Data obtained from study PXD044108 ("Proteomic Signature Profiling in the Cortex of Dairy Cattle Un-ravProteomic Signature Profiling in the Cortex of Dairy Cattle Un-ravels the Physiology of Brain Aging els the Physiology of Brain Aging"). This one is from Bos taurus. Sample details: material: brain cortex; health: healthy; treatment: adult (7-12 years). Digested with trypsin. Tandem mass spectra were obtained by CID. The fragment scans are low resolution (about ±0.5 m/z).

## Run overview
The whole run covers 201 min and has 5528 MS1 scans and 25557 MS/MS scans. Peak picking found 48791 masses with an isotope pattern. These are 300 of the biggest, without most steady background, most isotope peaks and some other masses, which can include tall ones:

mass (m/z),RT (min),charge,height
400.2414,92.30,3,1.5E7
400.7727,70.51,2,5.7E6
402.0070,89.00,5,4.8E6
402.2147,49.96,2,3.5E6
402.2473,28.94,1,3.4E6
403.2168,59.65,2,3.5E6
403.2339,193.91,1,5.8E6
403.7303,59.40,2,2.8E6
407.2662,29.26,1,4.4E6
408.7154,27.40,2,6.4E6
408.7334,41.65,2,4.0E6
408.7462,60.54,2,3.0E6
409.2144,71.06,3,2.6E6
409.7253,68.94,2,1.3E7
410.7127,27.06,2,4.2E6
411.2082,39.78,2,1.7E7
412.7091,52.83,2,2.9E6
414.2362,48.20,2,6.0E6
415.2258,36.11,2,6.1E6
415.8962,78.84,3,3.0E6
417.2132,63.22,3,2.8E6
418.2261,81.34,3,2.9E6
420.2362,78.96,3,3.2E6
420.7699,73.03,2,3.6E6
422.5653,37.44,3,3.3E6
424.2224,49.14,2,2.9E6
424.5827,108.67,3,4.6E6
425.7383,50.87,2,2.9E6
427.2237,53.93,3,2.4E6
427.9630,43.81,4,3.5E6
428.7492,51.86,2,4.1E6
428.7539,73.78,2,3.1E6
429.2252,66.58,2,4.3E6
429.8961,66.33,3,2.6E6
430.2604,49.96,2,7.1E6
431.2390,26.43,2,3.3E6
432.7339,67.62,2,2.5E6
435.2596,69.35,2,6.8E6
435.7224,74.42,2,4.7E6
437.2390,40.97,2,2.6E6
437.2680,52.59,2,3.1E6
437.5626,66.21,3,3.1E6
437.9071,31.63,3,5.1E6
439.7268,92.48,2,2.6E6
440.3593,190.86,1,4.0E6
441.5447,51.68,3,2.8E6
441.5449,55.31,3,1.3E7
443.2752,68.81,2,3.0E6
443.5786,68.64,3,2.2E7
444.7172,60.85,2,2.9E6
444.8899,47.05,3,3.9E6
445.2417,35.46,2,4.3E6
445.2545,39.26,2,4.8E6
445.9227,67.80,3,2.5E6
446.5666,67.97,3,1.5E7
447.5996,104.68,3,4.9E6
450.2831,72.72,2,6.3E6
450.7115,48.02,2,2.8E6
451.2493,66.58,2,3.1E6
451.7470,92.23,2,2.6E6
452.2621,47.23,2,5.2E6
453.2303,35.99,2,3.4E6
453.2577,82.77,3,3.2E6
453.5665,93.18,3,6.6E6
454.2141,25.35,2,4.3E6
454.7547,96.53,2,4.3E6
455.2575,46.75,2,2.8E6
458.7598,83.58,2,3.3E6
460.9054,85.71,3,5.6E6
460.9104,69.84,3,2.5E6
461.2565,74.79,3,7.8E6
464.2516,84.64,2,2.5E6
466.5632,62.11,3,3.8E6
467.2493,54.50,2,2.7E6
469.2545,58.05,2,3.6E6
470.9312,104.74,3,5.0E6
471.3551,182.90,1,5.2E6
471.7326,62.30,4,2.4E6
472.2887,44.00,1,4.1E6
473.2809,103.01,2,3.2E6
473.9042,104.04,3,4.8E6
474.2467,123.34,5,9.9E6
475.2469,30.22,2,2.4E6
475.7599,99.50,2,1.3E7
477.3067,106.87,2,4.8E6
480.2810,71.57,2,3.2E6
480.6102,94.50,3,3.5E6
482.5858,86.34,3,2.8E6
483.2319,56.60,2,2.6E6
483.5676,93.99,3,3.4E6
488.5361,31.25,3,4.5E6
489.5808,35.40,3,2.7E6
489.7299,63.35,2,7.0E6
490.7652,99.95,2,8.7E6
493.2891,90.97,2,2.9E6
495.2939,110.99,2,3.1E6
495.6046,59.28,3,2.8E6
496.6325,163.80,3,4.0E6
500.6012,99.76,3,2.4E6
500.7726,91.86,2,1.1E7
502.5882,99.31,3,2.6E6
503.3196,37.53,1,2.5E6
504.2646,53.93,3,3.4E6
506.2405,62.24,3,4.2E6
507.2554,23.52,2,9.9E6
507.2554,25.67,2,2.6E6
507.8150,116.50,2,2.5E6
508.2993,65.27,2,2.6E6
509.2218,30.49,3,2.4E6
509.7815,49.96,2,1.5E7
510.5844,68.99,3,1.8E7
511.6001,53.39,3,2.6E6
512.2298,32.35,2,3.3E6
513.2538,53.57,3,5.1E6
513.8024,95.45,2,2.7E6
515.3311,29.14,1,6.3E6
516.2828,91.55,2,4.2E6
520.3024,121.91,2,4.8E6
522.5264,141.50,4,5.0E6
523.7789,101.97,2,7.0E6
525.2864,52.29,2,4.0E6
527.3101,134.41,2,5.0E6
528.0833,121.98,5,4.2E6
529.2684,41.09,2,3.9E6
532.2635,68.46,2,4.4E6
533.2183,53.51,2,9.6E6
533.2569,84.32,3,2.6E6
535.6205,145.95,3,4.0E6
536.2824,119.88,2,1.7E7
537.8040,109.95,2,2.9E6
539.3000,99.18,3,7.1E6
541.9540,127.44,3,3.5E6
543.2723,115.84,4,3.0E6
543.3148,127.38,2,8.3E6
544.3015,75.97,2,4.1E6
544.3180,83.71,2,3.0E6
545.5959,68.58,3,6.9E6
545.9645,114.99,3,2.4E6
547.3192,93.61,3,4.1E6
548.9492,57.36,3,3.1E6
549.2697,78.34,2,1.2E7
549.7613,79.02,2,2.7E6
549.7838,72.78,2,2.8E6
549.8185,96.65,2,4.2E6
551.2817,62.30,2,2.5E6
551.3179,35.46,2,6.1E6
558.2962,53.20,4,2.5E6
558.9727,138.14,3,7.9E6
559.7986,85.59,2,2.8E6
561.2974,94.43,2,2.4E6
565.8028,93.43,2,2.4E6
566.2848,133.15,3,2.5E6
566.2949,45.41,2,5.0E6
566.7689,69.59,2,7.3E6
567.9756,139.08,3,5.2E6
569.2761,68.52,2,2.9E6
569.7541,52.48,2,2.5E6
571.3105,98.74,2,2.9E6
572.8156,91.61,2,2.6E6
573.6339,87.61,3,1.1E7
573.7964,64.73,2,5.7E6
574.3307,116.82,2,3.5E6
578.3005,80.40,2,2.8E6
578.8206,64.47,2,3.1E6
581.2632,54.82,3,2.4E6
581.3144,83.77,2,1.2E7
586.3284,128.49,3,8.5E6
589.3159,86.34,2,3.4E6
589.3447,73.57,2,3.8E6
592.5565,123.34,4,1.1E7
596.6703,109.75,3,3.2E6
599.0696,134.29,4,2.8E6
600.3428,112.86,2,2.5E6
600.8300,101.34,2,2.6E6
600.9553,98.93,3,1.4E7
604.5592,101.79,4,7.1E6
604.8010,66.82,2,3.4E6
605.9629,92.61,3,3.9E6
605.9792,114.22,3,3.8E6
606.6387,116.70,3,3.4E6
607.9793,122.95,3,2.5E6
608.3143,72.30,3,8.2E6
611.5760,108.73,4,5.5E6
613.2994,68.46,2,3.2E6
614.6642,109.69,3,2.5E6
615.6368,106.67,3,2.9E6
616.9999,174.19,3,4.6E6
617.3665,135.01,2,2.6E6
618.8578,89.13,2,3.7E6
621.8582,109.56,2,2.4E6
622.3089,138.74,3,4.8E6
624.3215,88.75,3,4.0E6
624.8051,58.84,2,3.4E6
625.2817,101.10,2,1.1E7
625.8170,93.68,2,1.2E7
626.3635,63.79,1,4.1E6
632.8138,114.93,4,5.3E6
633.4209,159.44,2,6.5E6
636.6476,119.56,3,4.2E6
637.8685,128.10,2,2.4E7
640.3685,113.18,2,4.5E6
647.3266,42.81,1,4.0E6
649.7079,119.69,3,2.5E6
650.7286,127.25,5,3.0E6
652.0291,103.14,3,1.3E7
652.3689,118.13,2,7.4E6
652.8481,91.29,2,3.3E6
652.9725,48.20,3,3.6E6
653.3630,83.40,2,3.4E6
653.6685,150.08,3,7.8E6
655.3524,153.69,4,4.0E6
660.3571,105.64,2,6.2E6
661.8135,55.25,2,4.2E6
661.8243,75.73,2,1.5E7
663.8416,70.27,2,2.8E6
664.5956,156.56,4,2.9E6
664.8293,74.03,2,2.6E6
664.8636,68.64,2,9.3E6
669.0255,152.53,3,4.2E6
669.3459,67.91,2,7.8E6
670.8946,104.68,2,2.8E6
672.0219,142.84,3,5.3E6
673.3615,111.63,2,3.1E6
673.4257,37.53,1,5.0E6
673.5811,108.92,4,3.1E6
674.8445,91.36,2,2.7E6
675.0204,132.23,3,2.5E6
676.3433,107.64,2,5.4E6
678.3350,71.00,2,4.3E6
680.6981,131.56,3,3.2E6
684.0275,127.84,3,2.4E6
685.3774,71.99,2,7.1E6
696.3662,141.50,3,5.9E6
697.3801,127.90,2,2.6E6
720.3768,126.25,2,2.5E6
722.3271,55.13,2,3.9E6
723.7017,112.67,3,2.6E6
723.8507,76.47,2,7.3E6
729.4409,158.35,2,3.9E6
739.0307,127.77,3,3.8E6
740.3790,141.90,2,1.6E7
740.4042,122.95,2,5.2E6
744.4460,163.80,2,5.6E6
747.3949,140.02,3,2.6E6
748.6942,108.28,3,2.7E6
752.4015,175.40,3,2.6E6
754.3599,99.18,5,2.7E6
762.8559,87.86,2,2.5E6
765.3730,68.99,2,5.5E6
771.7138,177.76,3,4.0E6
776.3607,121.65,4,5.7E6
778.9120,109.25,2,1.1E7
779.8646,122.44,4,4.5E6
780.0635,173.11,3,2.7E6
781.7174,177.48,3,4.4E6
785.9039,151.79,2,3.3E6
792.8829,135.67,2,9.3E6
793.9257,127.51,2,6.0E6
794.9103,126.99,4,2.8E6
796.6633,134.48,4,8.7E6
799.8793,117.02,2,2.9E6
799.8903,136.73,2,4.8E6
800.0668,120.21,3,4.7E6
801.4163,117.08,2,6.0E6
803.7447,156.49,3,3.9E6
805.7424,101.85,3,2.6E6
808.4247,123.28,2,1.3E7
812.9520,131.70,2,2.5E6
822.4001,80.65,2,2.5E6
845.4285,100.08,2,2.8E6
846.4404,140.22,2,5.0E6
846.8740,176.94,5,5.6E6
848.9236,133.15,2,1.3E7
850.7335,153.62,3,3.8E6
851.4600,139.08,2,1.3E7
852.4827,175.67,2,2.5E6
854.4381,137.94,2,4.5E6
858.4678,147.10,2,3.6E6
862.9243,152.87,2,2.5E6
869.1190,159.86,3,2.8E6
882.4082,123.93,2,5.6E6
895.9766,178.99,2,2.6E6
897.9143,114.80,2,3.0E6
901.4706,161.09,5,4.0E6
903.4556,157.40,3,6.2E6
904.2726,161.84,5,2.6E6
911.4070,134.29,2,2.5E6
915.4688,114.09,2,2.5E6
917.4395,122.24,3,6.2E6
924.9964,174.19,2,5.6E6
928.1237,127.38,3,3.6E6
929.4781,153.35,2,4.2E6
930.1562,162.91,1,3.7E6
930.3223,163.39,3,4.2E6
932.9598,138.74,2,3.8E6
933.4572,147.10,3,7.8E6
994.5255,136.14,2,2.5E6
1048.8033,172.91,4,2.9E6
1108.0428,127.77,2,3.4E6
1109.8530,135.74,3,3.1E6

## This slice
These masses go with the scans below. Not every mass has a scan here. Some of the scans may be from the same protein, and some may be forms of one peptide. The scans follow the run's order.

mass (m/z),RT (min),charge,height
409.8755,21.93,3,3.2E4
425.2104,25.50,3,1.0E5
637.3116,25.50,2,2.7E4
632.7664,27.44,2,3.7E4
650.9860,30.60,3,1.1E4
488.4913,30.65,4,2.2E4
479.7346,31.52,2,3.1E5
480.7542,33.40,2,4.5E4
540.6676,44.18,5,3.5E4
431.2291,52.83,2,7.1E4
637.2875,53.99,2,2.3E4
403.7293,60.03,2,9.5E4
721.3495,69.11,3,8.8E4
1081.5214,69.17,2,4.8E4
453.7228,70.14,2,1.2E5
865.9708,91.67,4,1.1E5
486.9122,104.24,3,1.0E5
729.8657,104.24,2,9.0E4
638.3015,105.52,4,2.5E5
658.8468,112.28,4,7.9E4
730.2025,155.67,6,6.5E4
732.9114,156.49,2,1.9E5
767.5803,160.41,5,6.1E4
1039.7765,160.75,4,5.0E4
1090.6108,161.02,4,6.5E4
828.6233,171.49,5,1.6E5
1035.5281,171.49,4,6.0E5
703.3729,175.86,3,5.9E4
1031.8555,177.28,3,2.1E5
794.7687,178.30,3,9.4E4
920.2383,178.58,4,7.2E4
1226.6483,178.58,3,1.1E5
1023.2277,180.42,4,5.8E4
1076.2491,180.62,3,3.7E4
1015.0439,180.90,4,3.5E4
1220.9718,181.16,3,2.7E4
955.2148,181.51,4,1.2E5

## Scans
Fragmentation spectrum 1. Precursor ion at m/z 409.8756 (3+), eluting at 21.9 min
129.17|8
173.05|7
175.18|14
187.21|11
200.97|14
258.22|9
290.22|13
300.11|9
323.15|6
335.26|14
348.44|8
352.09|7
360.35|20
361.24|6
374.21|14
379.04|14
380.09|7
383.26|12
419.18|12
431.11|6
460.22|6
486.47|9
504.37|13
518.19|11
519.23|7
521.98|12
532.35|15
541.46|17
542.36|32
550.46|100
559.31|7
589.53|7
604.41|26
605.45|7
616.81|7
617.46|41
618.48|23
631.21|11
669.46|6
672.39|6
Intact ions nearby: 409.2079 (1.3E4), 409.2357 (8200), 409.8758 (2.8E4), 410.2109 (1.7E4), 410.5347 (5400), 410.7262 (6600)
Proposed peptides:
1. KGASSQHLEDR	0.99
From: NADH:ubiquinone oxidoreductase subunit V3 (NDUFV3, A0A3Q1N7L1)
Fragment assignments: 129.17 [b(3)^2] | 175.18 [y(1)] | 290.22 [y(2)] | 335.26 [y(5)^2] | 348.44 [y(9)^3 or b(7)^2] | 419.18 [y(3)] | 431.11 [b(5)] | 486.47 [y(8)^2] | 521.98 [y(9)^2] | 532.35 [y(4)] | 541.46 [y(10)-18^2 or b(6)-18] | 550.46 [y(10)^2] | 559.31 [b(6)] | 669.46 [y(5)]

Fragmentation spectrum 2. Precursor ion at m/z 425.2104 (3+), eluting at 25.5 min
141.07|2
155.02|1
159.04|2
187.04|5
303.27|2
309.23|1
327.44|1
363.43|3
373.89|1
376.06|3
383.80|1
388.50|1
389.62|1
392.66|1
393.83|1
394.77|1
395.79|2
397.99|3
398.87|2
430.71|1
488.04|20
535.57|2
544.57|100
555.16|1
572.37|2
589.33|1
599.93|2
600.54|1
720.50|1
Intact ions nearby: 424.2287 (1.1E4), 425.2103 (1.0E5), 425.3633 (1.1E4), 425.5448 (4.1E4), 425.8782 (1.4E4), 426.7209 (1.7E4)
Proposed peptides:
1. GELNNEQGERK	0.99
From: Sodium/potassium-transporting ATPase subunit beta (ATP1B1, G3MWR4)
Fragment assignments: 159.04 [a(2)] | 187.04 [b(2)] | 363.43 [y(9)^3] | 488.04 [y(8)^2] | 544.57 [y(9)^2]

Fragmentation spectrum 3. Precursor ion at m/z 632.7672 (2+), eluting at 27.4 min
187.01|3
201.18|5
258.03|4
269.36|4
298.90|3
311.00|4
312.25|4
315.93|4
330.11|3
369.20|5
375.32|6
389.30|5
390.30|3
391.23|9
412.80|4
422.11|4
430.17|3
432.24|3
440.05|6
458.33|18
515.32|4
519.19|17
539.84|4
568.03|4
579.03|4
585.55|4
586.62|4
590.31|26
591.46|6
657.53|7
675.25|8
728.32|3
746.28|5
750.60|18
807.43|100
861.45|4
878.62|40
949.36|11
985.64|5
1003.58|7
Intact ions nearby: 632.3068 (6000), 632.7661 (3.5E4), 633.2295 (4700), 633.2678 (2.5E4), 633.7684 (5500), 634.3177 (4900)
Proposed peptides:
1. GEEAAGC(cam)AQESR	0.99
From: CaM kinase-like vesicle-associated protein (CAMKV, A0AAA9S4P9)
Fragment assignments: 187.01 [b(2)] | 369.20 [b(4)-18] | 391.23 [y(3)] | 430.17 [a(5)] | 458.33 [b(5)] | 515.32 [b(6)] | 519.19 [y(4)] | 539.84 [y(10)^2] | 590.31 [y(5)] | 591.46 [y(5) iso1] | 675.25 [b(7)] | 728.32 [b(8)-18] | 746.28 [b(8)] | 750.60 [y(6)] | 807.43 [y(7)] | 861.45 [y(8)-17] | 878.62 [y(8)] | 949.36 [y(9)] | 1003.58 [b(10)]

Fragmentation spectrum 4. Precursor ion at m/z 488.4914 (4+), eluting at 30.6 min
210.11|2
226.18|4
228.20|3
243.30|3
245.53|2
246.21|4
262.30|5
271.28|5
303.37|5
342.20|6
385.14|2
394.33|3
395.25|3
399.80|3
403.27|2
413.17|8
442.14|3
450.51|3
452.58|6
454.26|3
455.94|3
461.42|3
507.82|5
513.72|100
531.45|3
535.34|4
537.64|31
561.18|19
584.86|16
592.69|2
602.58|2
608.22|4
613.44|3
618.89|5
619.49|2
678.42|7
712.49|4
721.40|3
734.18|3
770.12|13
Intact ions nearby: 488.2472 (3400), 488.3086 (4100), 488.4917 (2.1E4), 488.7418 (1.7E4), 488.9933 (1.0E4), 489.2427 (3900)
Proposed peptides:
1. GAAAAAPSGPGAHSSGSAQDKR	0.90
From: Potassium channel tetramerization domain containing 8 (KCTD8, G3MWZ7)
Fragment assignments: 271.28 [b(4)] | 303.37 [y(2)] | 342.20 [b(5)] | 413.17 [b(6)] | 513.72 [y(16)^3] | 537.64 [y(17)^3] | 561.18 [y(18)^3] | 584.86 [y(19)^3] | 721.40 [y(15)^2] | 770.12 [y(16)^2]

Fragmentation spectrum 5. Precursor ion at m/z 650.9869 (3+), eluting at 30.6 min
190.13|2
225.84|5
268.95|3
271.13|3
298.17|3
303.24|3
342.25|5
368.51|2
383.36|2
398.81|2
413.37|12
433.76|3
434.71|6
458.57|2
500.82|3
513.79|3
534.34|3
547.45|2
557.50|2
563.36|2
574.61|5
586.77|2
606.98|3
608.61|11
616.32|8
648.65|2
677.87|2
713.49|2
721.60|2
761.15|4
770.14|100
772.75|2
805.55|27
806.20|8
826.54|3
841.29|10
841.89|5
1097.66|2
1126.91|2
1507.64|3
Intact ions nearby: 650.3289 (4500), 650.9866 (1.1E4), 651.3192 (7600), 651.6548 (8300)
Same neutral mass as scan 4, in a different charge state and at about the same time. Recurring here: that scan's b(4), b(5), b(6), y(2), y(15)^2, y(16)^2 and y(16)^3.
Proposed peptides:
1. GAAAAAPSGPGAHSSGSAQDKR	0.90
From: Potassium channel tetramerization domain containing 8 (KCTD8, G3MWZ7)
Fragment assignments: 271.13 [b(4)] | 303.24 [y(2)] | 342.25 [b(5)] | 413.37 [b(6)] | 513.79 [y(16)^3] | 563.36 [y(11)-18^2] | 586.77 [b(15)-18^2] | 608.61 [y(20)^3] | 677.87 [y(14)^2] | 721.60 [y(15)^2] | 770.14 [y(16)^2] | 805.55 [y(17)^2] | 841.29 [y(18)^2]

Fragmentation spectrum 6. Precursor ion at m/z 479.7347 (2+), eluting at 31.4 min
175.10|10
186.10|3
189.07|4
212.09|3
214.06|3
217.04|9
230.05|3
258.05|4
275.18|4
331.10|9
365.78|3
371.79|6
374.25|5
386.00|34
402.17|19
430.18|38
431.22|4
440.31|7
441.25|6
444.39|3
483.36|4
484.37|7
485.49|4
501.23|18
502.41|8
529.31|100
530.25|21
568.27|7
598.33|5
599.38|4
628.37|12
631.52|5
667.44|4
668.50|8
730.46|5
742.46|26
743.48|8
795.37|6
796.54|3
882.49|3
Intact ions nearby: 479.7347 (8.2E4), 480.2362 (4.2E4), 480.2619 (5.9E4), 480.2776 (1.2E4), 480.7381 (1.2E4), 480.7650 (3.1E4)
Proposed peptides:
1. SENVAPADR	0.99
From: CaM kinase-like vesicle-associated protein (CAMKV, A0AAA9S4P9)
Fragment assignments: 175.10 [y(1)] | 189.07 [a(2)] | 217.04 [b(2)] | 331.10 [b(3)] | 371.79 [y(7)^2] | 402.17 [a(4)] | 430.18 [b(4)] | 431.22 [b(4) iso1] | 440.31 [y(4)-18] | 483.36 [b(5)-18] | 501.23 [b(5)] | 502.41 [b(5) iso1] | 529.31 [y(5)] | 530.25 [y(5) iso1] | 598.33 [b(6)] | 628.37 [y(6)] | 742.46 [y(7)] | 743.48 [y(7) iso1]

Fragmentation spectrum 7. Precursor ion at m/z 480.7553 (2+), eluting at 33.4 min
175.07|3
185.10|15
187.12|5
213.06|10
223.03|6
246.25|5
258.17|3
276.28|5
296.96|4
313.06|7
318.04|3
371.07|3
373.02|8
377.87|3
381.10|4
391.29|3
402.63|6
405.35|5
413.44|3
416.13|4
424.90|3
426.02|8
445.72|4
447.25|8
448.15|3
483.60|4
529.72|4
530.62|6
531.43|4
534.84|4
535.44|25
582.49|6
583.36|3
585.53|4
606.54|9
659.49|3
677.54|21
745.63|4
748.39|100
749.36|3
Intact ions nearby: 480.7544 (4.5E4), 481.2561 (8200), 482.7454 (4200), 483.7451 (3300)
Proposed peptides:
1. VIAAAGSDEK	0.99
From: Quinone oxidoreductase-like protein 2 (A6QQF5)
Fragment assignments: 185.10 [a(2)] | 213.06 [b(2)] | 258.17 [y(2)-18] | 276.28 [y(2)] | 391.29 [y(3)] | 483.60 [b(6)] | 535.44 [y(5)] | 606.54 [y(6)] | 659.49 [y(7)-18] | 677.54 [y(7)] | 748.39 [y(8)] | 749.36 [y(8) iso1]

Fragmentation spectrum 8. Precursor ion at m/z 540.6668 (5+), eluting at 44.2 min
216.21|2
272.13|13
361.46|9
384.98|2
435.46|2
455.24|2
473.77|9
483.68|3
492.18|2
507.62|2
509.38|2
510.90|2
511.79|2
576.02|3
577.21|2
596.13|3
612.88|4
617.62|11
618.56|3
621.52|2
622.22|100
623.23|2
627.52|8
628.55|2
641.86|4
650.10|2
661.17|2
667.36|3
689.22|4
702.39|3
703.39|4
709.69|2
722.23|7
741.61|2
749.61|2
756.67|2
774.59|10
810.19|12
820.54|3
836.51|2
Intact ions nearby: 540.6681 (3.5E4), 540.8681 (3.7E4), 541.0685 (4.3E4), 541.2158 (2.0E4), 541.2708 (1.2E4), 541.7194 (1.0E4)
Proposed peptides:
1. SQPSHPSGHHETPPAAPDKNPQNIR	0.90
From: Neural cell adhesion molecule L1-like protein (CHL1, A0A3Q1NDP4)
Fragment assignments: 216.21 [b(2)] | 361.46 [b(7)^2] | 627.52 [y(5)] | 628.55 [y(5) iso1] | 641.86 [b(12)^2] | 661.17 [y(12)^2] | 703.39 [b(7)-18] | 774.59 [b(15)^2] | 810.19 [b(16)^2]

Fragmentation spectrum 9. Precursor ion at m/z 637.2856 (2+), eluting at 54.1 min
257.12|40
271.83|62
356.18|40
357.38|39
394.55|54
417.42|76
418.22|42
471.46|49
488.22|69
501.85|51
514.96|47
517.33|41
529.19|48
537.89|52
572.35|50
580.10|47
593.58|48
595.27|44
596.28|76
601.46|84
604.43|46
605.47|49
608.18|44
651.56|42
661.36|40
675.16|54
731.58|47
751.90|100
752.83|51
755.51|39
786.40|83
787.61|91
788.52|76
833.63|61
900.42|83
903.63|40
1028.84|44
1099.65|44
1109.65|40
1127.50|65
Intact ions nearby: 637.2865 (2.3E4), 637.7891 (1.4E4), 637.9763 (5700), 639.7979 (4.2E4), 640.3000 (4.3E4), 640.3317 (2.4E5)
Proposed peptides:
1. (pyro)-QC(cam)VDHYNQVK	0.99
From: NADH dehydrogenase [ubiquinone] 1 alpha subcomplex subunit 10, mitochondrial (NDUFA10, P34942)
Fragment assignments: 488.22 [y(4)] | 501.85 [y(8)^2] | 651.56 [y(5)] | 786.40 [b(6)] | 900.42 [b(7)] | 903.63 [y(7)] | 1127.50 [b(9)]

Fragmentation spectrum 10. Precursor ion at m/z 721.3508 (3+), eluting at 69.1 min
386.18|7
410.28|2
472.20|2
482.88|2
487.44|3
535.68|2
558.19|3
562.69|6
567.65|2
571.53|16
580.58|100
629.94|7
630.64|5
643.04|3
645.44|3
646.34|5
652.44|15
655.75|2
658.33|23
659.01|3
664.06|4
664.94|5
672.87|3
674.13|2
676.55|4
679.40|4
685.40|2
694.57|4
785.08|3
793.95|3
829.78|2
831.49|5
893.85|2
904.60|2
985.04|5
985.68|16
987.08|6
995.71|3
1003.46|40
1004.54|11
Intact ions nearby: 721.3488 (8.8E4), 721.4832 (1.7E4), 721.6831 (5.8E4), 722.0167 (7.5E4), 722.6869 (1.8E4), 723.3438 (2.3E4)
Proposed peptides:
1. ATPGMEESTVPTTQSSATPAAK	0.90
From: CaM kinase-like vesicle-associated protein (CAMKV, A0AAA9S4P9)
Fragment assignments: 386.18 [y(4)] | 487.44 [y(5)] | 558.19 [y(6)] | 571.53 [y(12)-18^2] | 580.58 [y(12)^2] | 629.94 [y(13)^2] | 645.44 [y(7)] | 995.71 [y(20)^2] | 1003.46 [b(10)] | 1004.54 [b(10) iso1]

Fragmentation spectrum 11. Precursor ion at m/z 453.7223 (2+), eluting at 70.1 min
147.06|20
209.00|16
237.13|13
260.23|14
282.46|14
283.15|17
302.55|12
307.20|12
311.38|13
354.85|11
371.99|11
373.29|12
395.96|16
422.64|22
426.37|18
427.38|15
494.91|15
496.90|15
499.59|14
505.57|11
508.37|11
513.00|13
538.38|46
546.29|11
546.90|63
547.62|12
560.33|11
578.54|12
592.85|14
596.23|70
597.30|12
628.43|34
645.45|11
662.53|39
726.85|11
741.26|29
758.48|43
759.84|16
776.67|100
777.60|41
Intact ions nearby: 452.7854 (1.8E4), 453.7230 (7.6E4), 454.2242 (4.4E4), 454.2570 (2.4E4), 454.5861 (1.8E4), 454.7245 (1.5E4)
Proposed peptides:
1. FYTGAGYK	0.95
From: V-type proton ATPase subunit a (ATP6V0A4, E1BGJ7)
Fragment assignments: 147.06 [y(1)] | 283.15 [a(2)] | 596.23 [y(6)] | 741.26 [y(7)-18]

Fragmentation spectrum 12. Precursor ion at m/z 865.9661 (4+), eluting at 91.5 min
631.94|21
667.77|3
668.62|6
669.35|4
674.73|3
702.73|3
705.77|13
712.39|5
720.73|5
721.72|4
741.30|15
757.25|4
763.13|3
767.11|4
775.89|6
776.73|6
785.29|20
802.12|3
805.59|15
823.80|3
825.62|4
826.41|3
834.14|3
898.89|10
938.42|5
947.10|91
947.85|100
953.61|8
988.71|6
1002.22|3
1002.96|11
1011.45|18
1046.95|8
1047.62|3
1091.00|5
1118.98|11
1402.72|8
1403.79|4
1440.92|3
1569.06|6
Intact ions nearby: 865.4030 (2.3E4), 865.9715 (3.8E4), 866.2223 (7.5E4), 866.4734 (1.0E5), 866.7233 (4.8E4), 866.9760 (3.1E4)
Proposed peptides:
1. KILSAQAQLSGQGSAQPSVEAPATPRPTATQLTR	0.90
From: Mitochondrial glutamate carrier 1 (SLC25A22, Q08DK4)
Fragment assignments: 631.94 [y(18)^3] | 705.77 [y(13)^2] | 712.39 [b(7)] | 741.30 [y(14)^2] | 785.29 [b(16)^2] | 805.59 [y(15)^2] | 898.89 [y(17)^2] | 947.10 [y(18)^2] | 953.61 [b(9)] | 1011.45 [y(19)^2] | 1046.95 [y(20)^2] | 1118.98 [y(22)^2] | 1440.92 [b(15)] | 1569.06 [b(16)]

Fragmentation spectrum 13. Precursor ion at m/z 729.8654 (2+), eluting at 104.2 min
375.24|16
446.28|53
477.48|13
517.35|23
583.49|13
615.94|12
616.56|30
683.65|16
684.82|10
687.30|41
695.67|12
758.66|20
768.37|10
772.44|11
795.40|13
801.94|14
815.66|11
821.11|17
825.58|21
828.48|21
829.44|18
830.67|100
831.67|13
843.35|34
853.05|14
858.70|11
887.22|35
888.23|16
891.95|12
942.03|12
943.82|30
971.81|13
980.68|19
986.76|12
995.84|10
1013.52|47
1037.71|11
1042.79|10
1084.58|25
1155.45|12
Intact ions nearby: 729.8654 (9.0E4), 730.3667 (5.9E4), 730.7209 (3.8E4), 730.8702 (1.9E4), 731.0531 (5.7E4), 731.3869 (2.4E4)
Proposed peptides:
1. DAETAAAAAAVAAAER	0.99
From: Stum, mechanosensory transduction mediator homolog (STUM, F6S076)
Fragment assignments: 375.24 [y(3)] | 446.28 [y(4)] | 517.35 [y(5)] | 687.30 [y(7)] | 772.44 [b(9)] | 843.35 [b(10)] | 1013.52 [b(12)] | 1084.58 [b(13)]

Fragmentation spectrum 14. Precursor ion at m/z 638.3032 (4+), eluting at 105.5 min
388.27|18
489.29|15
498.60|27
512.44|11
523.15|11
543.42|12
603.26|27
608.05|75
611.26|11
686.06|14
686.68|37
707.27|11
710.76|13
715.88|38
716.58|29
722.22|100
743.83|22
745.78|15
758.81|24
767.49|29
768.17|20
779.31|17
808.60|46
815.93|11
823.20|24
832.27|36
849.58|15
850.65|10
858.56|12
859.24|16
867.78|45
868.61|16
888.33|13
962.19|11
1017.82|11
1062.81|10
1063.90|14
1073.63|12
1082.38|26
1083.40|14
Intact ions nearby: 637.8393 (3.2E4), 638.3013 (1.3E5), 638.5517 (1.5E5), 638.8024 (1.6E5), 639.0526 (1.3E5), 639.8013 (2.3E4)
Proposed peptides:
1. KMGAPGSGMAEYLFDKHTLGHSES	0.90
From: Ferritin heavy chain (FTH1, O46414)
Fragment assignments: 388.27 [b(4)] | 498.60 [y(9)^2] | 608.05 [b(17)^3] | 686.06 [y(12)^2] | 745.78 [y(21)^3] | 767.49 [y(13)^2] | 832.27 [y(14)^2] | 849.58 [y(8)-18] | 850.65 [y(8)-18 iso1] | 867.78 [y(15)^2 or y(8)] | 1082.38 [y(20)^2]

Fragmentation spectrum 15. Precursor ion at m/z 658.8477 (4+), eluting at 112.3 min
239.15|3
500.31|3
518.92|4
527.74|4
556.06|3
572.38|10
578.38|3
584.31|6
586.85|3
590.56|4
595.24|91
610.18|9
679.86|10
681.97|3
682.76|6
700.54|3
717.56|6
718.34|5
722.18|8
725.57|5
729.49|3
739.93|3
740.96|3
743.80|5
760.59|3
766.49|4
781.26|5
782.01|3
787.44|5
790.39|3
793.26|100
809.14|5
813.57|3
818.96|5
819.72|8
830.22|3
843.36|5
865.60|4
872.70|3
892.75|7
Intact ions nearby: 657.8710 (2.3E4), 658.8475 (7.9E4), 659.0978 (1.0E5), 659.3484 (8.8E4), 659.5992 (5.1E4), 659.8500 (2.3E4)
Proposed peptides:
1. QQPELASELGHSLNESVLKPAQEK	0.98
From: ADP-ribosylation factor GTPase-activating protein 1 (ARFGAP1, F1MI54)
Fragment assignments: 239.15 [b(2)-18] | 572.38 [y(5)] | 679.86 [y(19)^3] | 700.54 [y(6)] | 790.39 [y(14)^2] | 813.57 [y(7)] | 818.96 [y(15)^2]

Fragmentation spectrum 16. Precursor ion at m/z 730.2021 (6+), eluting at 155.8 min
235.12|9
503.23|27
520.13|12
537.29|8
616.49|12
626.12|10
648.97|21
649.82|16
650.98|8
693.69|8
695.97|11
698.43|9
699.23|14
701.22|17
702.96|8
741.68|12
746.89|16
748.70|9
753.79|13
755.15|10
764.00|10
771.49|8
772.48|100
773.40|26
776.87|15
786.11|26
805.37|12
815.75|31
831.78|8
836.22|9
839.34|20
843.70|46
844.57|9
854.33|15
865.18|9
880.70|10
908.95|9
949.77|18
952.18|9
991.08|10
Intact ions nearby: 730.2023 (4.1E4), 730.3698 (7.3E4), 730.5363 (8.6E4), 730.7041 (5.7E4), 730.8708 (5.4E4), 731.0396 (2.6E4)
Proposed peptides:
1. LATEKNDPHLC(cam)DFIETHYLNEQVEAIKELGDHITNLR	0.90
From: Ferritin heavy chain (FTH1, O46414)
Fragment assignments: 503.23 [y(4)] | 520.13 [y(9)^2] | 616.49 [y(5)] | 693.69 [y(18)^3] | 771.49 [b(13)^2] | 772.48 [b(7)] | 773.40 [b(7) iso1] | 786.11 [y(20)^3] | 831.78 [y(21)^3]

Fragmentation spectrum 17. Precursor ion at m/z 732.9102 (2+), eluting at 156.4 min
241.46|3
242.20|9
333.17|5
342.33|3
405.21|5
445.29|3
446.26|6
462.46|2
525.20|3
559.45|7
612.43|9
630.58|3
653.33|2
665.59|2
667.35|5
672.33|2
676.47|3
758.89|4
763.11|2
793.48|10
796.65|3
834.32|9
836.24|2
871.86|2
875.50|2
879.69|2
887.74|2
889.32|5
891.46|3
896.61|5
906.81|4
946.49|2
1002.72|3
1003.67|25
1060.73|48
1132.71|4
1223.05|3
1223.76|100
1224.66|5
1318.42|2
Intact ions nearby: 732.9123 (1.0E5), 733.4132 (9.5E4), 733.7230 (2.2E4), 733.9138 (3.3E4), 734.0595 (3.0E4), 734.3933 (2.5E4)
Proposed peptides:
1. LQYGPLAYILGEK	0.99
From: NADH dehydrogenase [ubiquinone] 1 alpha subcomplex subunit 10, mitochondrial (NDUFA10, P34942)
Fragment assignments: 242.20 [b(2)] | 333.17 [y(3)] | 405.21 [b(3)] | 445.29 [b(4)-17] | 446.26 [y(4)] | 462.46 [b(4)] | 612.43 [y(11)^2] | 672.33 [b(6)] | 676.47 [y(12)^2] | 793.48 [y(7)] | 1002.72 [b(9)-17] | 1003.67 [y(9)] | 1060.73 [y(10)] | 1132.71 [b(10)] | 1223.76 [y(11)] | 1224.66 [y(11) iso1]

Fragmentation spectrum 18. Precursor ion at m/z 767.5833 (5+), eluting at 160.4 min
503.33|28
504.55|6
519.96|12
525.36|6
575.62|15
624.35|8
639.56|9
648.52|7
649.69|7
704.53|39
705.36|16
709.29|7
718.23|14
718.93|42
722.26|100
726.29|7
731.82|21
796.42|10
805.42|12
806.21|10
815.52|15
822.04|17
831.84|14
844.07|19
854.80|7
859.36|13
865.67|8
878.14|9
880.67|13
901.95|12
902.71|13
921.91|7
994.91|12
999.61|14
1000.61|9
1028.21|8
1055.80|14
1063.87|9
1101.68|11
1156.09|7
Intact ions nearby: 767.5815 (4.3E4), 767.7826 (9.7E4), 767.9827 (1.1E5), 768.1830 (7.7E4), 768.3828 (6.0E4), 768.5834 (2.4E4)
Proposed peptides:
1. NDPHLC(cam)DFIETHYLNEQVEAIKELGDHITNLR	0.90
From: Ferritin heavy chain (FTH1, O46414)
Fragment assignments: 503.33 [y(4)] | 519.96 [y(9)^2] | 648.52 [y(11)^2] | 709.29 [a(6)] | 822.04 [b(13)^2] | 854.80 [y(15)^2] | 1063.87 [b(17)^2]

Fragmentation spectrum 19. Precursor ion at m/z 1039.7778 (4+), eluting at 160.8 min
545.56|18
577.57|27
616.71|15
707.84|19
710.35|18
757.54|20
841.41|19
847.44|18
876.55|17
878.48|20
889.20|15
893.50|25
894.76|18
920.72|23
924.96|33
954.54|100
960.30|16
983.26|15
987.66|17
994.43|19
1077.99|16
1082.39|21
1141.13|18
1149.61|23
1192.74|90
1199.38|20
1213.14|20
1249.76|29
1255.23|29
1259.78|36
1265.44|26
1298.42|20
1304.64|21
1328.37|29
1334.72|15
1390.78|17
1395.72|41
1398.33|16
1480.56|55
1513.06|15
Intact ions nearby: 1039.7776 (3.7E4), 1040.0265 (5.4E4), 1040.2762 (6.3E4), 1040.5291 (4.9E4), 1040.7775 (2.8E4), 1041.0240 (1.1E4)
Proposed peptides:
1. AALPSHVVTM(ox)LDNFPTNLHPMSQLSAAVTALNSESTFAR as its M+1 isotope	0.50
2. AALPSHVVTMLDN(deam)FPTNLHPM(ox)SQLSAAVTALNSESTFAR	0.05
From: Citrate synthase, mitochondrial (CS, Q29RK1), if the peptide is right
Fragment assignments (first sequence): 710.35 [y(6)] | 876.55 [b(9)] | 893.50 [y(8)-18] | 954.54 [b(27)^3] | 1082.39 [b(31)^3] | 1149.61 [b(33)^3] | 1192.74 [b(34)^3] | 1255.23 [b(36)^3] | 1259.78 [b(23)^2] | 1480.56 [b(28)^2]

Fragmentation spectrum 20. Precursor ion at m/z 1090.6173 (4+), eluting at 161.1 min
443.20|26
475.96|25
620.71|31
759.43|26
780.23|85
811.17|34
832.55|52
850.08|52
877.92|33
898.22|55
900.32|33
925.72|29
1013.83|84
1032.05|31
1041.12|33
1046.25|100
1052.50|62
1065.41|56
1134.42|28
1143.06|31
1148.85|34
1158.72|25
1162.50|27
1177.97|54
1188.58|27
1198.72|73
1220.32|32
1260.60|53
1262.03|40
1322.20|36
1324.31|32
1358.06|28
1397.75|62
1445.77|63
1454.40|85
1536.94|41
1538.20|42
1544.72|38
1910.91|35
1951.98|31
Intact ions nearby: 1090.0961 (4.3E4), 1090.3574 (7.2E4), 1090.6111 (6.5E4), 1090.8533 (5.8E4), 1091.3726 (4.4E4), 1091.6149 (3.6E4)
Proposed peptides: no confident match

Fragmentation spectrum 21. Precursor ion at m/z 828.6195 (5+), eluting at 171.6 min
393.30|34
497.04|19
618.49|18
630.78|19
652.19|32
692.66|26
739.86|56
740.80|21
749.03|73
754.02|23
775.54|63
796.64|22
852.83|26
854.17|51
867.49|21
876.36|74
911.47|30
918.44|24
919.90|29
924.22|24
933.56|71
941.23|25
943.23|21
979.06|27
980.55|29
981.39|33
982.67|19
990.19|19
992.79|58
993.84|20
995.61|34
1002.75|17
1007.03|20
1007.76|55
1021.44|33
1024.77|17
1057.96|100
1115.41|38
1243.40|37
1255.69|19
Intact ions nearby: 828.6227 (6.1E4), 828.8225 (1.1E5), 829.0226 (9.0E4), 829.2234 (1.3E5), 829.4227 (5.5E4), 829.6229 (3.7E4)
Proposed peptides:
1. AALPSHVVTMLDNFPTNLHPMSQLSAAVTALNSESTFAR	0.90
From: Citrate synthase, mitochondrial (CS, Q29RK1)
Fragment assignments: 393.30 [y(3)] | 618.49 [b(12)^2] | 749.03 [b(14)^2] | 775.54 [b(8)] | 911.47 [y(8)] | 992.79 [y(19)^2] | 1024.77 [y(9)]

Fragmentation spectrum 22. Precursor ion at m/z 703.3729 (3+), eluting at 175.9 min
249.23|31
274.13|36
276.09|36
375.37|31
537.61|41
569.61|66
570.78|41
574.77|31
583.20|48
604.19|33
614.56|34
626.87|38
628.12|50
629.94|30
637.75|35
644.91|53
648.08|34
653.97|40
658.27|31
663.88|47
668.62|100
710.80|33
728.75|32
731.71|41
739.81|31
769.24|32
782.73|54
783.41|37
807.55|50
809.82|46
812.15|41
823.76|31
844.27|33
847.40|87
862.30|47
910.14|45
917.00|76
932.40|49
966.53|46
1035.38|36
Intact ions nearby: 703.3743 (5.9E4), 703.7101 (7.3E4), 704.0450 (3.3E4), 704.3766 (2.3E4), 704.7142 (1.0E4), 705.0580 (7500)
Proposed peptides:
1. GFIQVYVDQVDADIVAVTR	0.90
From: Glycogen debranching enzyme (AGL, A0AAA9SJD1)
Fragment assignments: 276.09 [y(2)] | 375.37 [y(3)] | 658.27 [y(6)] | 668.62 [b(12)^2] | 782.73 [y(14)^2 or b(14)^2] | 807.55 [b(7)] | 844.27 [y(8)] | 917.00 [b(17)^2]

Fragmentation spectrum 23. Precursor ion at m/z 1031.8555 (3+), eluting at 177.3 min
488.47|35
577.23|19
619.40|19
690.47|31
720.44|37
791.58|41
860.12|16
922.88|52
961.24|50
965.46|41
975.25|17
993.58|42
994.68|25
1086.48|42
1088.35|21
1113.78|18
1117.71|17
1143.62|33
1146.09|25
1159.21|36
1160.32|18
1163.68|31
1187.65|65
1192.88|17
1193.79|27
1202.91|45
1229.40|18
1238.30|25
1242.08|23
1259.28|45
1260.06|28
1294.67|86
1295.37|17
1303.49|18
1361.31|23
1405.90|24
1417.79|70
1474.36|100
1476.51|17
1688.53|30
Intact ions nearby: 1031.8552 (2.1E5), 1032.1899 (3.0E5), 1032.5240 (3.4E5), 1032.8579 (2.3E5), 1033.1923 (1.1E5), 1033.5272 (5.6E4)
Proposed peptides:
1. ADLNYIGLDGNIGC(cam)LVNGAGLAMATMDIIK	0.99
From: Succinate--CoA ligase [ADP-forming] subunit beta, mitochondrial (SUCLA2, Q148D5)
Fragment assignments: 488.47 [y(4)] | 577.23 [b(5)] | 619.40 [y(5)] | 690.47 [b(6)] | 720.44 [y(6)] | 791.58 [y(7)] | 993.58 [y(9)] | 1086.48 [b(22)^2] | 1117.71 [y(22)^2] | 1163.68 [y(11)] | 1187.65 [b(24)^2] | 1193.79 [y(24)-18^2] | 1202.91 [y(24)^2] | 1229.40 [b(25)-18^2] | 1238.30 [b(25)^2] | 1259.28 [y(25)^2] | 1294.67 [b(26)-18^2] | 1303.49 [b(26)^2] | 1361.31 [b(27)^2] | 1405.90 [y(14)] | 1417.79 [b(28)^2] | 1474.36 [b(29)^2]

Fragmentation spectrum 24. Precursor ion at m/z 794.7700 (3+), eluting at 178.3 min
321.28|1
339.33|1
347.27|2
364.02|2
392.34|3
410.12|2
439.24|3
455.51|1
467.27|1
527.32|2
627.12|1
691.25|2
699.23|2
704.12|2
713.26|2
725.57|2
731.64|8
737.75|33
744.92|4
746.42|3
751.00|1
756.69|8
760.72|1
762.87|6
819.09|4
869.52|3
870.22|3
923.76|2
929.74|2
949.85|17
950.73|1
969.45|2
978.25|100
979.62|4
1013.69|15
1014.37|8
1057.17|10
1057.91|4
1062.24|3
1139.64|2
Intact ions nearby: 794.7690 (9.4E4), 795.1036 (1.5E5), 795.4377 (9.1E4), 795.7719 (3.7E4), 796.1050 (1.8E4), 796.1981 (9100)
Proposed peptides:
1. DGPSAGC(cam)TIVTALLSLALDRPVR	0.99
From: Lon protease homolog, mitochondrial (LONP1, Q59HJ6)
Fragment assignments: 737.75 [y(21)^3] | 746.42 [b(8)] | 756.69 [y(22)^3] | 762.87 [y(14)^2] | 819.09 [y(15)^2] | 869.52 [y(16)^2] | 949.85 [y(17)^2] | 978.25 [y(18)^2] | 1013.69 [y(19)^2] | 1057.17 [y(20)^2] | 1139.64 [y(10)]

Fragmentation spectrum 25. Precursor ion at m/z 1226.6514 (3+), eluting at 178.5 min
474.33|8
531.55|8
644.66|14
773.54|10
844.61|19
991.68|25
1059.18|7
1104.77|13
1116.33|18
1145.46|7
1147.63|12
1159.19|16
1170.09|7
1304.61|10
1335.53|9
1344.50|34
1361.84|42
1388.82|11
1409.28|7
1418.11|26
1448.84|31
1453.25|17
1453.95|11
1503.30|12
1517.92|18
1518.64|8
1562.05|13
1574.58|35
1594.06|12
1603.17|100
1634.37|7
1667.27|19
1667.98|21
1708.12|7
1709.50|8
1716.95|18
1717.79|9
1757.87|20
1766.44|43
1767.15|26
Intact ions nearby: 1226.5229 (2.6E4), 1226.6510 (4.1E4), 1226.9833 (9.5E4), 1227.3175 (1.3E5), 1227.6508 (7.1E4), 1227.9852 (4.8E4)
Proposed peptides:
1. QAVLYVDSQEAALKESGDVLLSGAEIFAELGEVVK	0.90
From: Ketimine reductase mu-crystallin (CRYM, Q2KHX6)
Fragment assignments: 474.33 [y(4)] | 531.55 [y(5)] | 644.66 [y(6)] | 773.54 [y(7)] | 844.61 [y(8)] | 991.68 [y(9)] | 1059.18 [b(20)^2] | 1104.77 [y(10)] | 1159.19 [b(22)^2] | 1335.53 [b(26)-18^2] | 1344.50 [b(26)^2] | 1361.84 [y(13)] | 1388.82 [b(13)] | 1418.11 [b(27)^2] | 1448.84 [y(14)] | 1453.25 [b(28)^2] | 1517.92 [b(29)^2] | 1562.05 [y(15)] | 1574.58 [b(30)^2] | 1594.06 [b(31)-18^2] | 1603.17 [b(31)^2] | 1667.27 [b(32)^2] | 1708.12 [b(33)-18^2] | 1716.95 [b(33)^2] | 1757.87 [b(34)-18^2 or b(34)-17^2] | 1766.44 [b(34)^2]

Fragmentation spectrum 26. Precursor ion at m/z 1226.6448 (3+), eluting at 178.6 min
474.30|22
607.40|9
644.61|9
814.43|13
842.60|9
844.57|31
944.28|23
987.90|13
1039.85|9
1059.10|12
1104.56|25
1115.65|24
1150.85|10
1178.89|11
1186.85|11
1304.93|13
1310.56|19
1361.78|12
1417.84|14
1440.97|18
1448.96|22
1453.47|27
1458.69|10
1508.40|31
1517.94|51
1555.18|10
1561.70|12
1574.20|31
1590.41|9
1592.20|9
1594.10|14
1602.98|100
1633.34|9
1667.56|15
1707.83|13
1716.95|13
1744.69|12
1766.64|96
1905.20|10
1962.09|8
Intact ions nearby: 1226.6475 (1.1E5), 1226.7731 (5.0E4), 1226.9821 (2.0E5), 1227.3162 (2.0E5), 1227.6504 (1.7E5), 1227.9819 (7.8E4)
Same precursor as scan 25 and at about the same time. The peaks in common include that scan's b(34)^2, y(4), y(6), y(8), y(10), y(13), y(14) and y(15).
Proposed peptides:
1. QAVLYVDSQEAALKESGDVLLSGAEIFAELGEVVK	0.90
From: Ketimine reductase mu-crystallin (CRYM, Q2KHX6)
Fragment assignments: 474.30 [y(4)] | 644.61 [y(6)] | 844.57 [y(8)] | 1059.10 [b(20)^2] | 1104.56 [y(10)] | 1115.65 [b(21)^2 or b(10)-18] | 1178.89 [b(23)-18^2] | 1304.93 [y(12)] | 1361.78 [y(13)] | 1417.84 [b(27)^2] | 1448.96 [y(14)] | 1453.47 [b(28)^2] | 1517.94 [b(29)^2] | 1561.70 [y(15)] | 1574.20 [b(30)^2] | 1594.10 [b(31)-18^2] | 1602.98 [b(31)^2] | 1667.56 [b(32)^2] | 1707.83 [b(33)-18^2] | 1716.95 [b(33)^2] | 1766.64 [b(34)^2] | 1905.20 [b(18)]

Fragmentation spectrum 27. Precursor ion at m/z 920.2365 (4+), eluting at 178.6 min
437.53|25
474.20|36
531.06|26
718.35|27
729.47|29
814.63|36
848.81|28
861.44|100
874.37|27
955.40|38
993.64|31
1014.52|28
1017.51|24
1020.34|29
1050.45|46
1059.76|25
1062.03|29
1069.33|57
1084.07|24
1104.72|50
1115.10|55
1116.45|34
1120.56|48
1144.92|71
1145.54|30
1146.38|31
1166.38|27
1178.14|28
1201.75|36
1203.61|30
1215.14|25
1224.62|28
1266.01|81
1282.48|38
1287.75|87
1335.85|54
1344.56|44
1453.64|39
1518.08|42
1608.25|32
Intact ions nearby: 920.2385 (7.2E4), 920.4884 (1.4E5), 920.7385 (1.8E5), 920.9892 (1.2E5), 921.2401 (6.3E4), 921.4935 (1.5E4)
Same neutral mass as scan 26, at another charge and at about the same time. The peaks in common include that scan's b(28)^2, b(29)^2, y(4) and y(10).
Proposed peptides:
1. QAVLYVDSQEAALKESGDVLLSGAEIFAELGEVVK	0.90
From: Ketimine reductase mu-crystallin (CRYM, Q2KHX6)
Fragment assignments: 474.20 [y(4)] | 531.06 [y(5)] | 993.64 [b(19)-18^2] | 1017.51 [y(20)^2] | 1104.72 [y(10)] | 1145.54 [y(22)^2] | 1287.75 [b(25)^2] | 1344.56 [b(26)^2] | 1453.64 [b(28)^2] | 1518.08 [b(29)^2]

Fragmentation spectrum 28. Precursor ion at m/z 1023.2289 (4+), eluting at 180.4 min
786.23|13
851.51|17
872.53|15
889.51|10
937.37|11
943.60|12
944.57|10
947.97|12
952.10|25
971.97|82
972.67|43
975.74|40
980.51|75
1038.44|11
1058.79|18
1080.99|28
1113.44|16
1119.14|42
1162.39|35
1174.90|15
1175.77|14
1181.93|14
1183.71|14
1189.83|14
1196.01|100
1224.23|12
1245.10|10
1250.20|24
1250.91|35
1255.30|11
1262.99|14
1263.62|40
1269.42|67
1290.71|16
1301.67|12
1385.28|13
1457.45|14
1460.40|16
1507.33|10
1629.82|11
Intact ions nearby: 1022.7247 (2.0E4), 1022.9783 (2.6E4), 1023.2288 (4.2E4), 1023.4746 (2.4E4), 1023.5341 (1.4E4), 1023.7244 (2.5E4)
Proposed peptides:
1. DDNNESDVVENLDEIYHTGTFVQIHEMQDLGDKLR as its M+1 isotope	0.25
2. DDNNESDVVEN(deam)LDEIYHTGTFVQIHEMQDLGDKLR	0.10
3. DDN(deam)NESDVVENLDEIYHTGTFVQIHEMQDLGDKLR	0.10
4. DDNN(deam)ESDVVENLDEIYHTGTFVQIHEMQDLGDKLR	0.10
From: Lon protease homolog, mitochondrial (LONP1, Q59HJ6), if the peptide is right
Fragment assignments (first sequence): 851.51 [b(15)^2] | 889.51 [b(8)] | 1113.44 [y(19)^2] | 1245.10 [b(22)-18^2] | 1250.91 [y(21)^2]

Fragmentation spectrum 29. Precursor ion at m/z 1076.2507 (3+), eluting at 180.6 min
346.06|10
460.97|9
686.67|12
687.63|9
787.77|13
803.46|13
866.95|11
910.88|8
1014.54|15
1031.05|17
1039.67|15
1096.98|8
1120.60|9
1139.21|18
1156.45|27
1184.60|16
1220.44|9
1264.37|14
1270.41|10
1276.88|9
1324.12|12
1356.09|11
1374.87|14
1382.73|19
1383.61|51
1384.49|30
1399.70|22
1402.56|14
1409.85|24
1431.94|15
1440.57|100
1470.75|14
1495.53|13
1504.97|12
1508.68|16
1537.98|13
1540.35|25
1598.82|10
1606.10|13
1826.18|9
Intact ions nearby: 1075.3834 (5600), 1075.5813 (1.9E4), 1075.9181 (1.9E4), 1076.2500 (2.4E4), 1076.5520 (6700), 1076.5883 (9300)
Proposed peptides:
1. AC(cam)TQPGETVLVTAAAGATGLAVIDVATNILQAK as its M+2 isotope	0.90
From: Quinone oxidoreductase-like protein 2 (A6QQF5)
Fragment assignments: 346.06 [y(3)] | 460.97 [b(4)] | 686.67 [y(6)] | 1156.45 [b(11)] | 1184.60 [b(25)^2] | 1270.41 [b(27)^2] | 1374.87 [b(29)-18^2] | 1382.73 [y(29)^2 or b(14)-17] | 1383.61 [b(29)^2] | 1399.70 [b(14)] | 1440.57 [b(30)^2] | 1470.75 [b(15)] | 1495.53 [b(31)-18^2] | 1598.82 [b(17)] | 1826.18 [y(19)]

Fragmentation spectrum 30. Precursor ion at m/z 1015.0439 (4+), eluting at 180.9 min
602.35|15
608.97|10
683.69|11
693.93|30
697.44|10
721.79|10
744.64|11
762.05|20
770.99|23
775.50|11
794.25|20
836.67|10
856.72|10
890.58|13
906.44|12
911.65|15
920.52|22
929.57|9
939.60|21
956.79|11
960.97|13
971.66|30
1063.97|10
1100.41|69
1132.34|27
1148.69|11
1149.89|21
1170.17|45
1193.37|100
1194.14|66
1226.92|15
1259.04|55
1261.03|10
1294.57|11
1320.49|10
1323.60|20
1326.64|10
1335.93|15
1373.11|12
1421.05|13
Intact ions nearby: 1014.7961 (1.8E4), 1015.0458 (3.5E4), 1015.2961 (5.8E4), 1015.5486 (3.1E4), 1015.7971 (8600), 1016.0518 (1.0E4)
Proposed peptides:
1. QFAAIHAEAPEFVEMSVEQEILVTGIKVVDLLAPYAK as its M+1 isotope	0.75
2. QFAAIHAEAPEFVEMSVEQ(deam)EILVTGIKVVDLLAPYAK	0.10
From: ATP synthase F(1) complex catalytic subunit beta, mitochondrial (ATP5F1B, P00829)
Fragment assignments (first sequence): 608.97 [y(11)^2] | 744.64 [y(14)^2] | 770.99 [b(14)^2] | 775.50 [y(7)] | 794.25 [y(15)^2] | 836.67 [b(15)^2] | 890.58 [y(8)] | 929.57 [b(17)^2] | 939.60 [b(9)] | 971.66 [y(18)^2] | 1063.97 [y(29)^3] | 1100.41 [y(20)^2] | 1148.69 [b(11)-17] | 1149.89 [y(21)^2] | 1170.17 [b(32)^3 or b(21)-18^2] | 1193.37 [y(22)^2] | 1259.04 [y(23)^2] | 1323.60 [y(24)^2] | 1335.93 [b(24)^2] | 1373.11 [y(25)^2] | 1421.05 [b(26)^2]

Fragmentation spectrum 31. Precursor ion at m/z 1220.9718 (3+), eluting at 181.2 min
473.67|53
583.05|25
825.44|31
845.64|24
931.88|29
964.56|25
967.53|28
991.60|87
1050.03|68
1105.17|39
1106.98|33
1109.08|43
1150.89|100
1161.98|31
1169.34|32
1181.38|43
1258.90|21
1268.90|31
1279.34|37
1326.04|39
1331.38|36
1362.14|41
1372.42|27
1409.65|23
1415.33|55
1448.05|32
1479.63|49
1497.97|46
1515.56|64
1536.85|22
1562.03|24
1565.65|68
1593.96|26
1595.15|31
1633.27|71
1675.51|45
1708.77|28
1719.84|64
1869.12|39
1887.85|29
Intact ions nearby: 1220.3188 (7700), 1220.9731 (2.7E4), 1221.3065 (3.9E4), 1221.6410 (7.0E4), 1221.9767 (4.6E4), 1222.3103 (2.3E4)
Against scan 26, the neutral mass is about 17.02 Da lighter. The peaks in common include that scan's y(15). Shifted by that mass, divided by the ion's charge: that scan's b(18) to 1887.85, b(27)^2 to 1409.65, b(30)^2 to 1565.65, b(33)^2 to 1708.77.
Proposed peptides:
1. (pyro)-QAVLYVDSQEAALKESGDVLLSGAEIFAELGEVVK	0.90
From: Ketimine reductase mu-crystallin (CRYM, Q2KHX6)
Fragment assignments: 825.44 [y(24)^3] | 964.56 [y(19)-18^2] | 991.60 [y(9)] | 1106.98 [b(21)^2] | 1150.89 [b(22)^2] | 1279.34 [b(25)^2] | 1409.65 [b(27)^2] | 1562.03 [y(15)] | 1565.65 [b(30)^2] | 1593.96 [b(31)^2] | 1708.77 [b(33)^2] | 1887.85 [b(18)]

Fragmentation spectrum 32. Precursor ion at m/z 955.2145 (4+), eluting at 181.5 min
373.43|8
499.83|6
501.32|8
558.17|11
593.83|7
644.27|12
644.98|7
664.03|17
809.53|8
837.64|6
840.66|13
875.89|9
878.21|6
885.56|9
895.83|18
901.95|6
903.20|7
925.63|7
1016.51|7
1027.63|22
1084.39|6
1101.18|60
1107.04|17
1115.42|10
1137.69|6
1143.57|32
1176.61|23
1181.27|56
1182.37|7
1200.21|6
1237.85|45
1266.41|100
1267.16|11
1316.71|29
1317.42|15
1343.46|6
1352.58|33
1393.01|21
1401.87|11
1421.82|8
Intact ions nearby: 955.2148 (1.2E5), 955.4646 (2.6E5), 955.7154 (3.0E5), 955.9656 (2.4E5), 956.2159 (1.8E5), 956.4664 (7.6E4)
Proposed peptides:
1. C(cam)LVGAPFASLVATGLC(cam)FFGVALFC(cam)GC(cam)GHEALTGTEK	0.90
From: Myelin proteolipid protein (PLP1, P04116)
Fragment assignments: 373.43 [b(3) or b(7)^2] | 501.32 [b(5)] | 593.83 [b(12)^2] | 809.53 [b(16)^2] | 840.66 [y(15)^2] | 875.89 [y(16)^2] | 878.21 [y(24)^3] | 885.56 [b(9)-18] | 901.95 [y(25)^3] | 925.63 [y(17)^2] | 1016.51 [b(10)] | 1027.63 [y(19)^2] | 1101.18 [y(20)^2] | 1115.42 [b(11)] | 1181.27 [y(21)^2] | 1200.21 [b(23)^2] | 1237.85 [y(22)^2] | 1266.41 [y(23)^2] | 1316.71 [y(24)^2 or a(14)] | 1352.58 [y(25)^2] | 1393.01 [y(26)-18^2 or y(26)-17^2] | 1401.87 [y(26)^2]

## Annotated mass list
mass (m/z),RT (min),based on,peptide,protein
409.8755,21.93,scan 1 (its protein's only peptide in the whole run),KGASSQHLEDR,NDUFV3 (rests on one peptide)
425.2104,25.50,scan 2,GELNNEQGERK,ATP1B1
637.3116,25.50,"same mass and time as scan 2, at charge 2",GELNNEQGERK,ATP1B1
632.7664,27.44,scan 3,GEEAAGC(cam)AQESR,CAMKV
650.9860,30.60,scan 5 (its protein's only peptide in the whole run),GAAAAAPSGPGAHSSGSAQDKR,KCTD8 (rests on one peptide)
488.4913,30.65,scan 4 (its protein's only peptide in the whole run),GAAAAAPSGPGAHSSGSAQDKR,KCTD8 (rests on one peptide)
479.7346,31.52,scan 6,SENVAPADR,CAMKV
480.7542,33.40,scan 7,VIAAAGSDEK,Quinone oxidoreductase-like protein 2 (A6QQF5)
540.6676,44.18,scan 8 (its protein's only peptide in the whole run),SQPSHPSGHHETPPAAPDKNPQNIR,CHL1 (rests on one peptide)
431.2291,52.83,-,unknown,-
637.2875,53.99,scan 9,(pyro)-QC(cam)VDHYNQVK,NDUFA10
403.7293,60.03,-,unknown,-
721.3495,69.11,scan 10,ATPGMEESTVPTTQSSATPAAK,CAMKV
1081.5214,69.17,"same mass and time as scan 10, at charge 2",ATPGMEESTVPTTQSSATPAAK,CAMKV
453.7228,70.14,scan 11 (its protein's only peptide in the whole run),FYTGAGYK,ATP6V0A4 (rests on one peptide)
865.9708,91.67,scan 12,KILSAQAQLSGQGSAQPSVEAPATPRPTATQLTR,SLC25A22
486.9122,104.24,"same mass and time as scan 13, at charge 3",DAETAAAAAAVAAAER,STUM
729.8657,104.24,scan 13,DAETAAAAAAVAAAER,STUM
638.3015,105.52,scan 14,KMGAPGSGMAEYLFDKHTLGHSES,FTH1
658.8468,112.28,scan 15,QQPELASELGHSLNESVLKPAQEK,ARFGAP1
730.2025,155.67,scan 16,LATEKNDPHLC(cam)DFIETHYLNEQVEAIKELGDHITNLR,FTH1
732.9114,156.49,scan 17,LQYGPLAYILGEK,NDUFA10
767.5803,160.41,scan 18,NDPHLC(cam)DFIETHYLNEQVEAIKELGDHITNLR,FTH1
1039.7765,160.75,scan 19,AALPSHVVTM(ox)LDNFPTNLHPMSQLSAAVTALNSESTFAR as its M+1 isotope (uncertain),"CS, if the peptide is right"
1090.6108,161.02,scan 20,unknown,-
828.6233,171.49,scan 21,AALPSHVVTMLDNFPTNLHPMSQLSAAVTALNSESTFAR,CS
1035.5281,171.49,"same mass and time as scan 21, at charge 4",AALPSHVVTMLDNFPTNLHPMSQLSAAVTALNSESTFAR,CS
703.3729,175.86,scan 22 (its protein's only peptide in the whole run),GFIQVYVDQVDADIVAVTR,AGL (rests on one peptide)
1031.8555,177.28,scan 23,ADLNYIGLDGNIGC(cam)LVNGAGLAMATMDIIK,SUCLA2
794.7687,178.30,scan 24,DGPSAGC(cam)TIVTALLSLALDRPVR,LONP1
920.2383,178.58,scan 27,QAVLYVDSQEAALKESGDVLLSGAEIFAELGEVVK,CRYM
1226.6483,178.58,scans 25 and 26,QAVLYVDSQEAALKESGDVLLSGAEIFAELGEVVK,CRYM
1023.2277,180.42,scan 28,DDNNESDVVENLDEIYHTGTFVQIHEMQDLGDKLR as its M+1 isotope (only a guess),"LONP1, if the peptide is right"
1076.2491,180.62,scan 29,AC(cam)TQPGETVLVTAAAGATGLAVIDVATNILQAK as its M+2 isotope,Quinone oxidoreductase-like protein 2 (A6QQF5)
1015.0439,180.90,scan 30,QFAAIHAEAPEFVEMSVEQEILVTGIKVVDLLAPYAK as its M+1 isotope (uncertain),ATP5F1B
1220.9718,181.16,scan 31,(pyro)-QAVLYVDSQEAALKESGDVLLSGAEIFAELGEVVK,CRYM
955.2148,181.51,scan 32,C(cam)LVGAPFASLVATGLC(cam)FFGVALFC(cam)GC(cam)GHEALTGTEK,PLP1

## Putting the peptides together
- Scans 3, 6 and 10: 3 peptides of CaM kinase-like vesicle-associated protein (CAMKV, A0AAA9S4P9). These scans cover residues 663-671, 721-742 and 772-783 of its 788 residues.
- Scans 7 and 29: 2 peptides of Quinone oxidoreductase-like protein 2 (A6QQF5). These scans cover residues 158-200 of its 349 residues.
- Scans 9 and 17: 2 peptides of NADH dehydrogenase [ubiquinone] 1 alpha subcomplex subunit 10, mitochondrial (NDUFA10, P34942). These scans cover residues 24-36 and 170-179 of its 343 residues.
- Scans 14, 16 and 18: 3 peptides of Ferritin heavy chain (FTH1, O46414). These scans cover residues 121-181 of its 181 residues.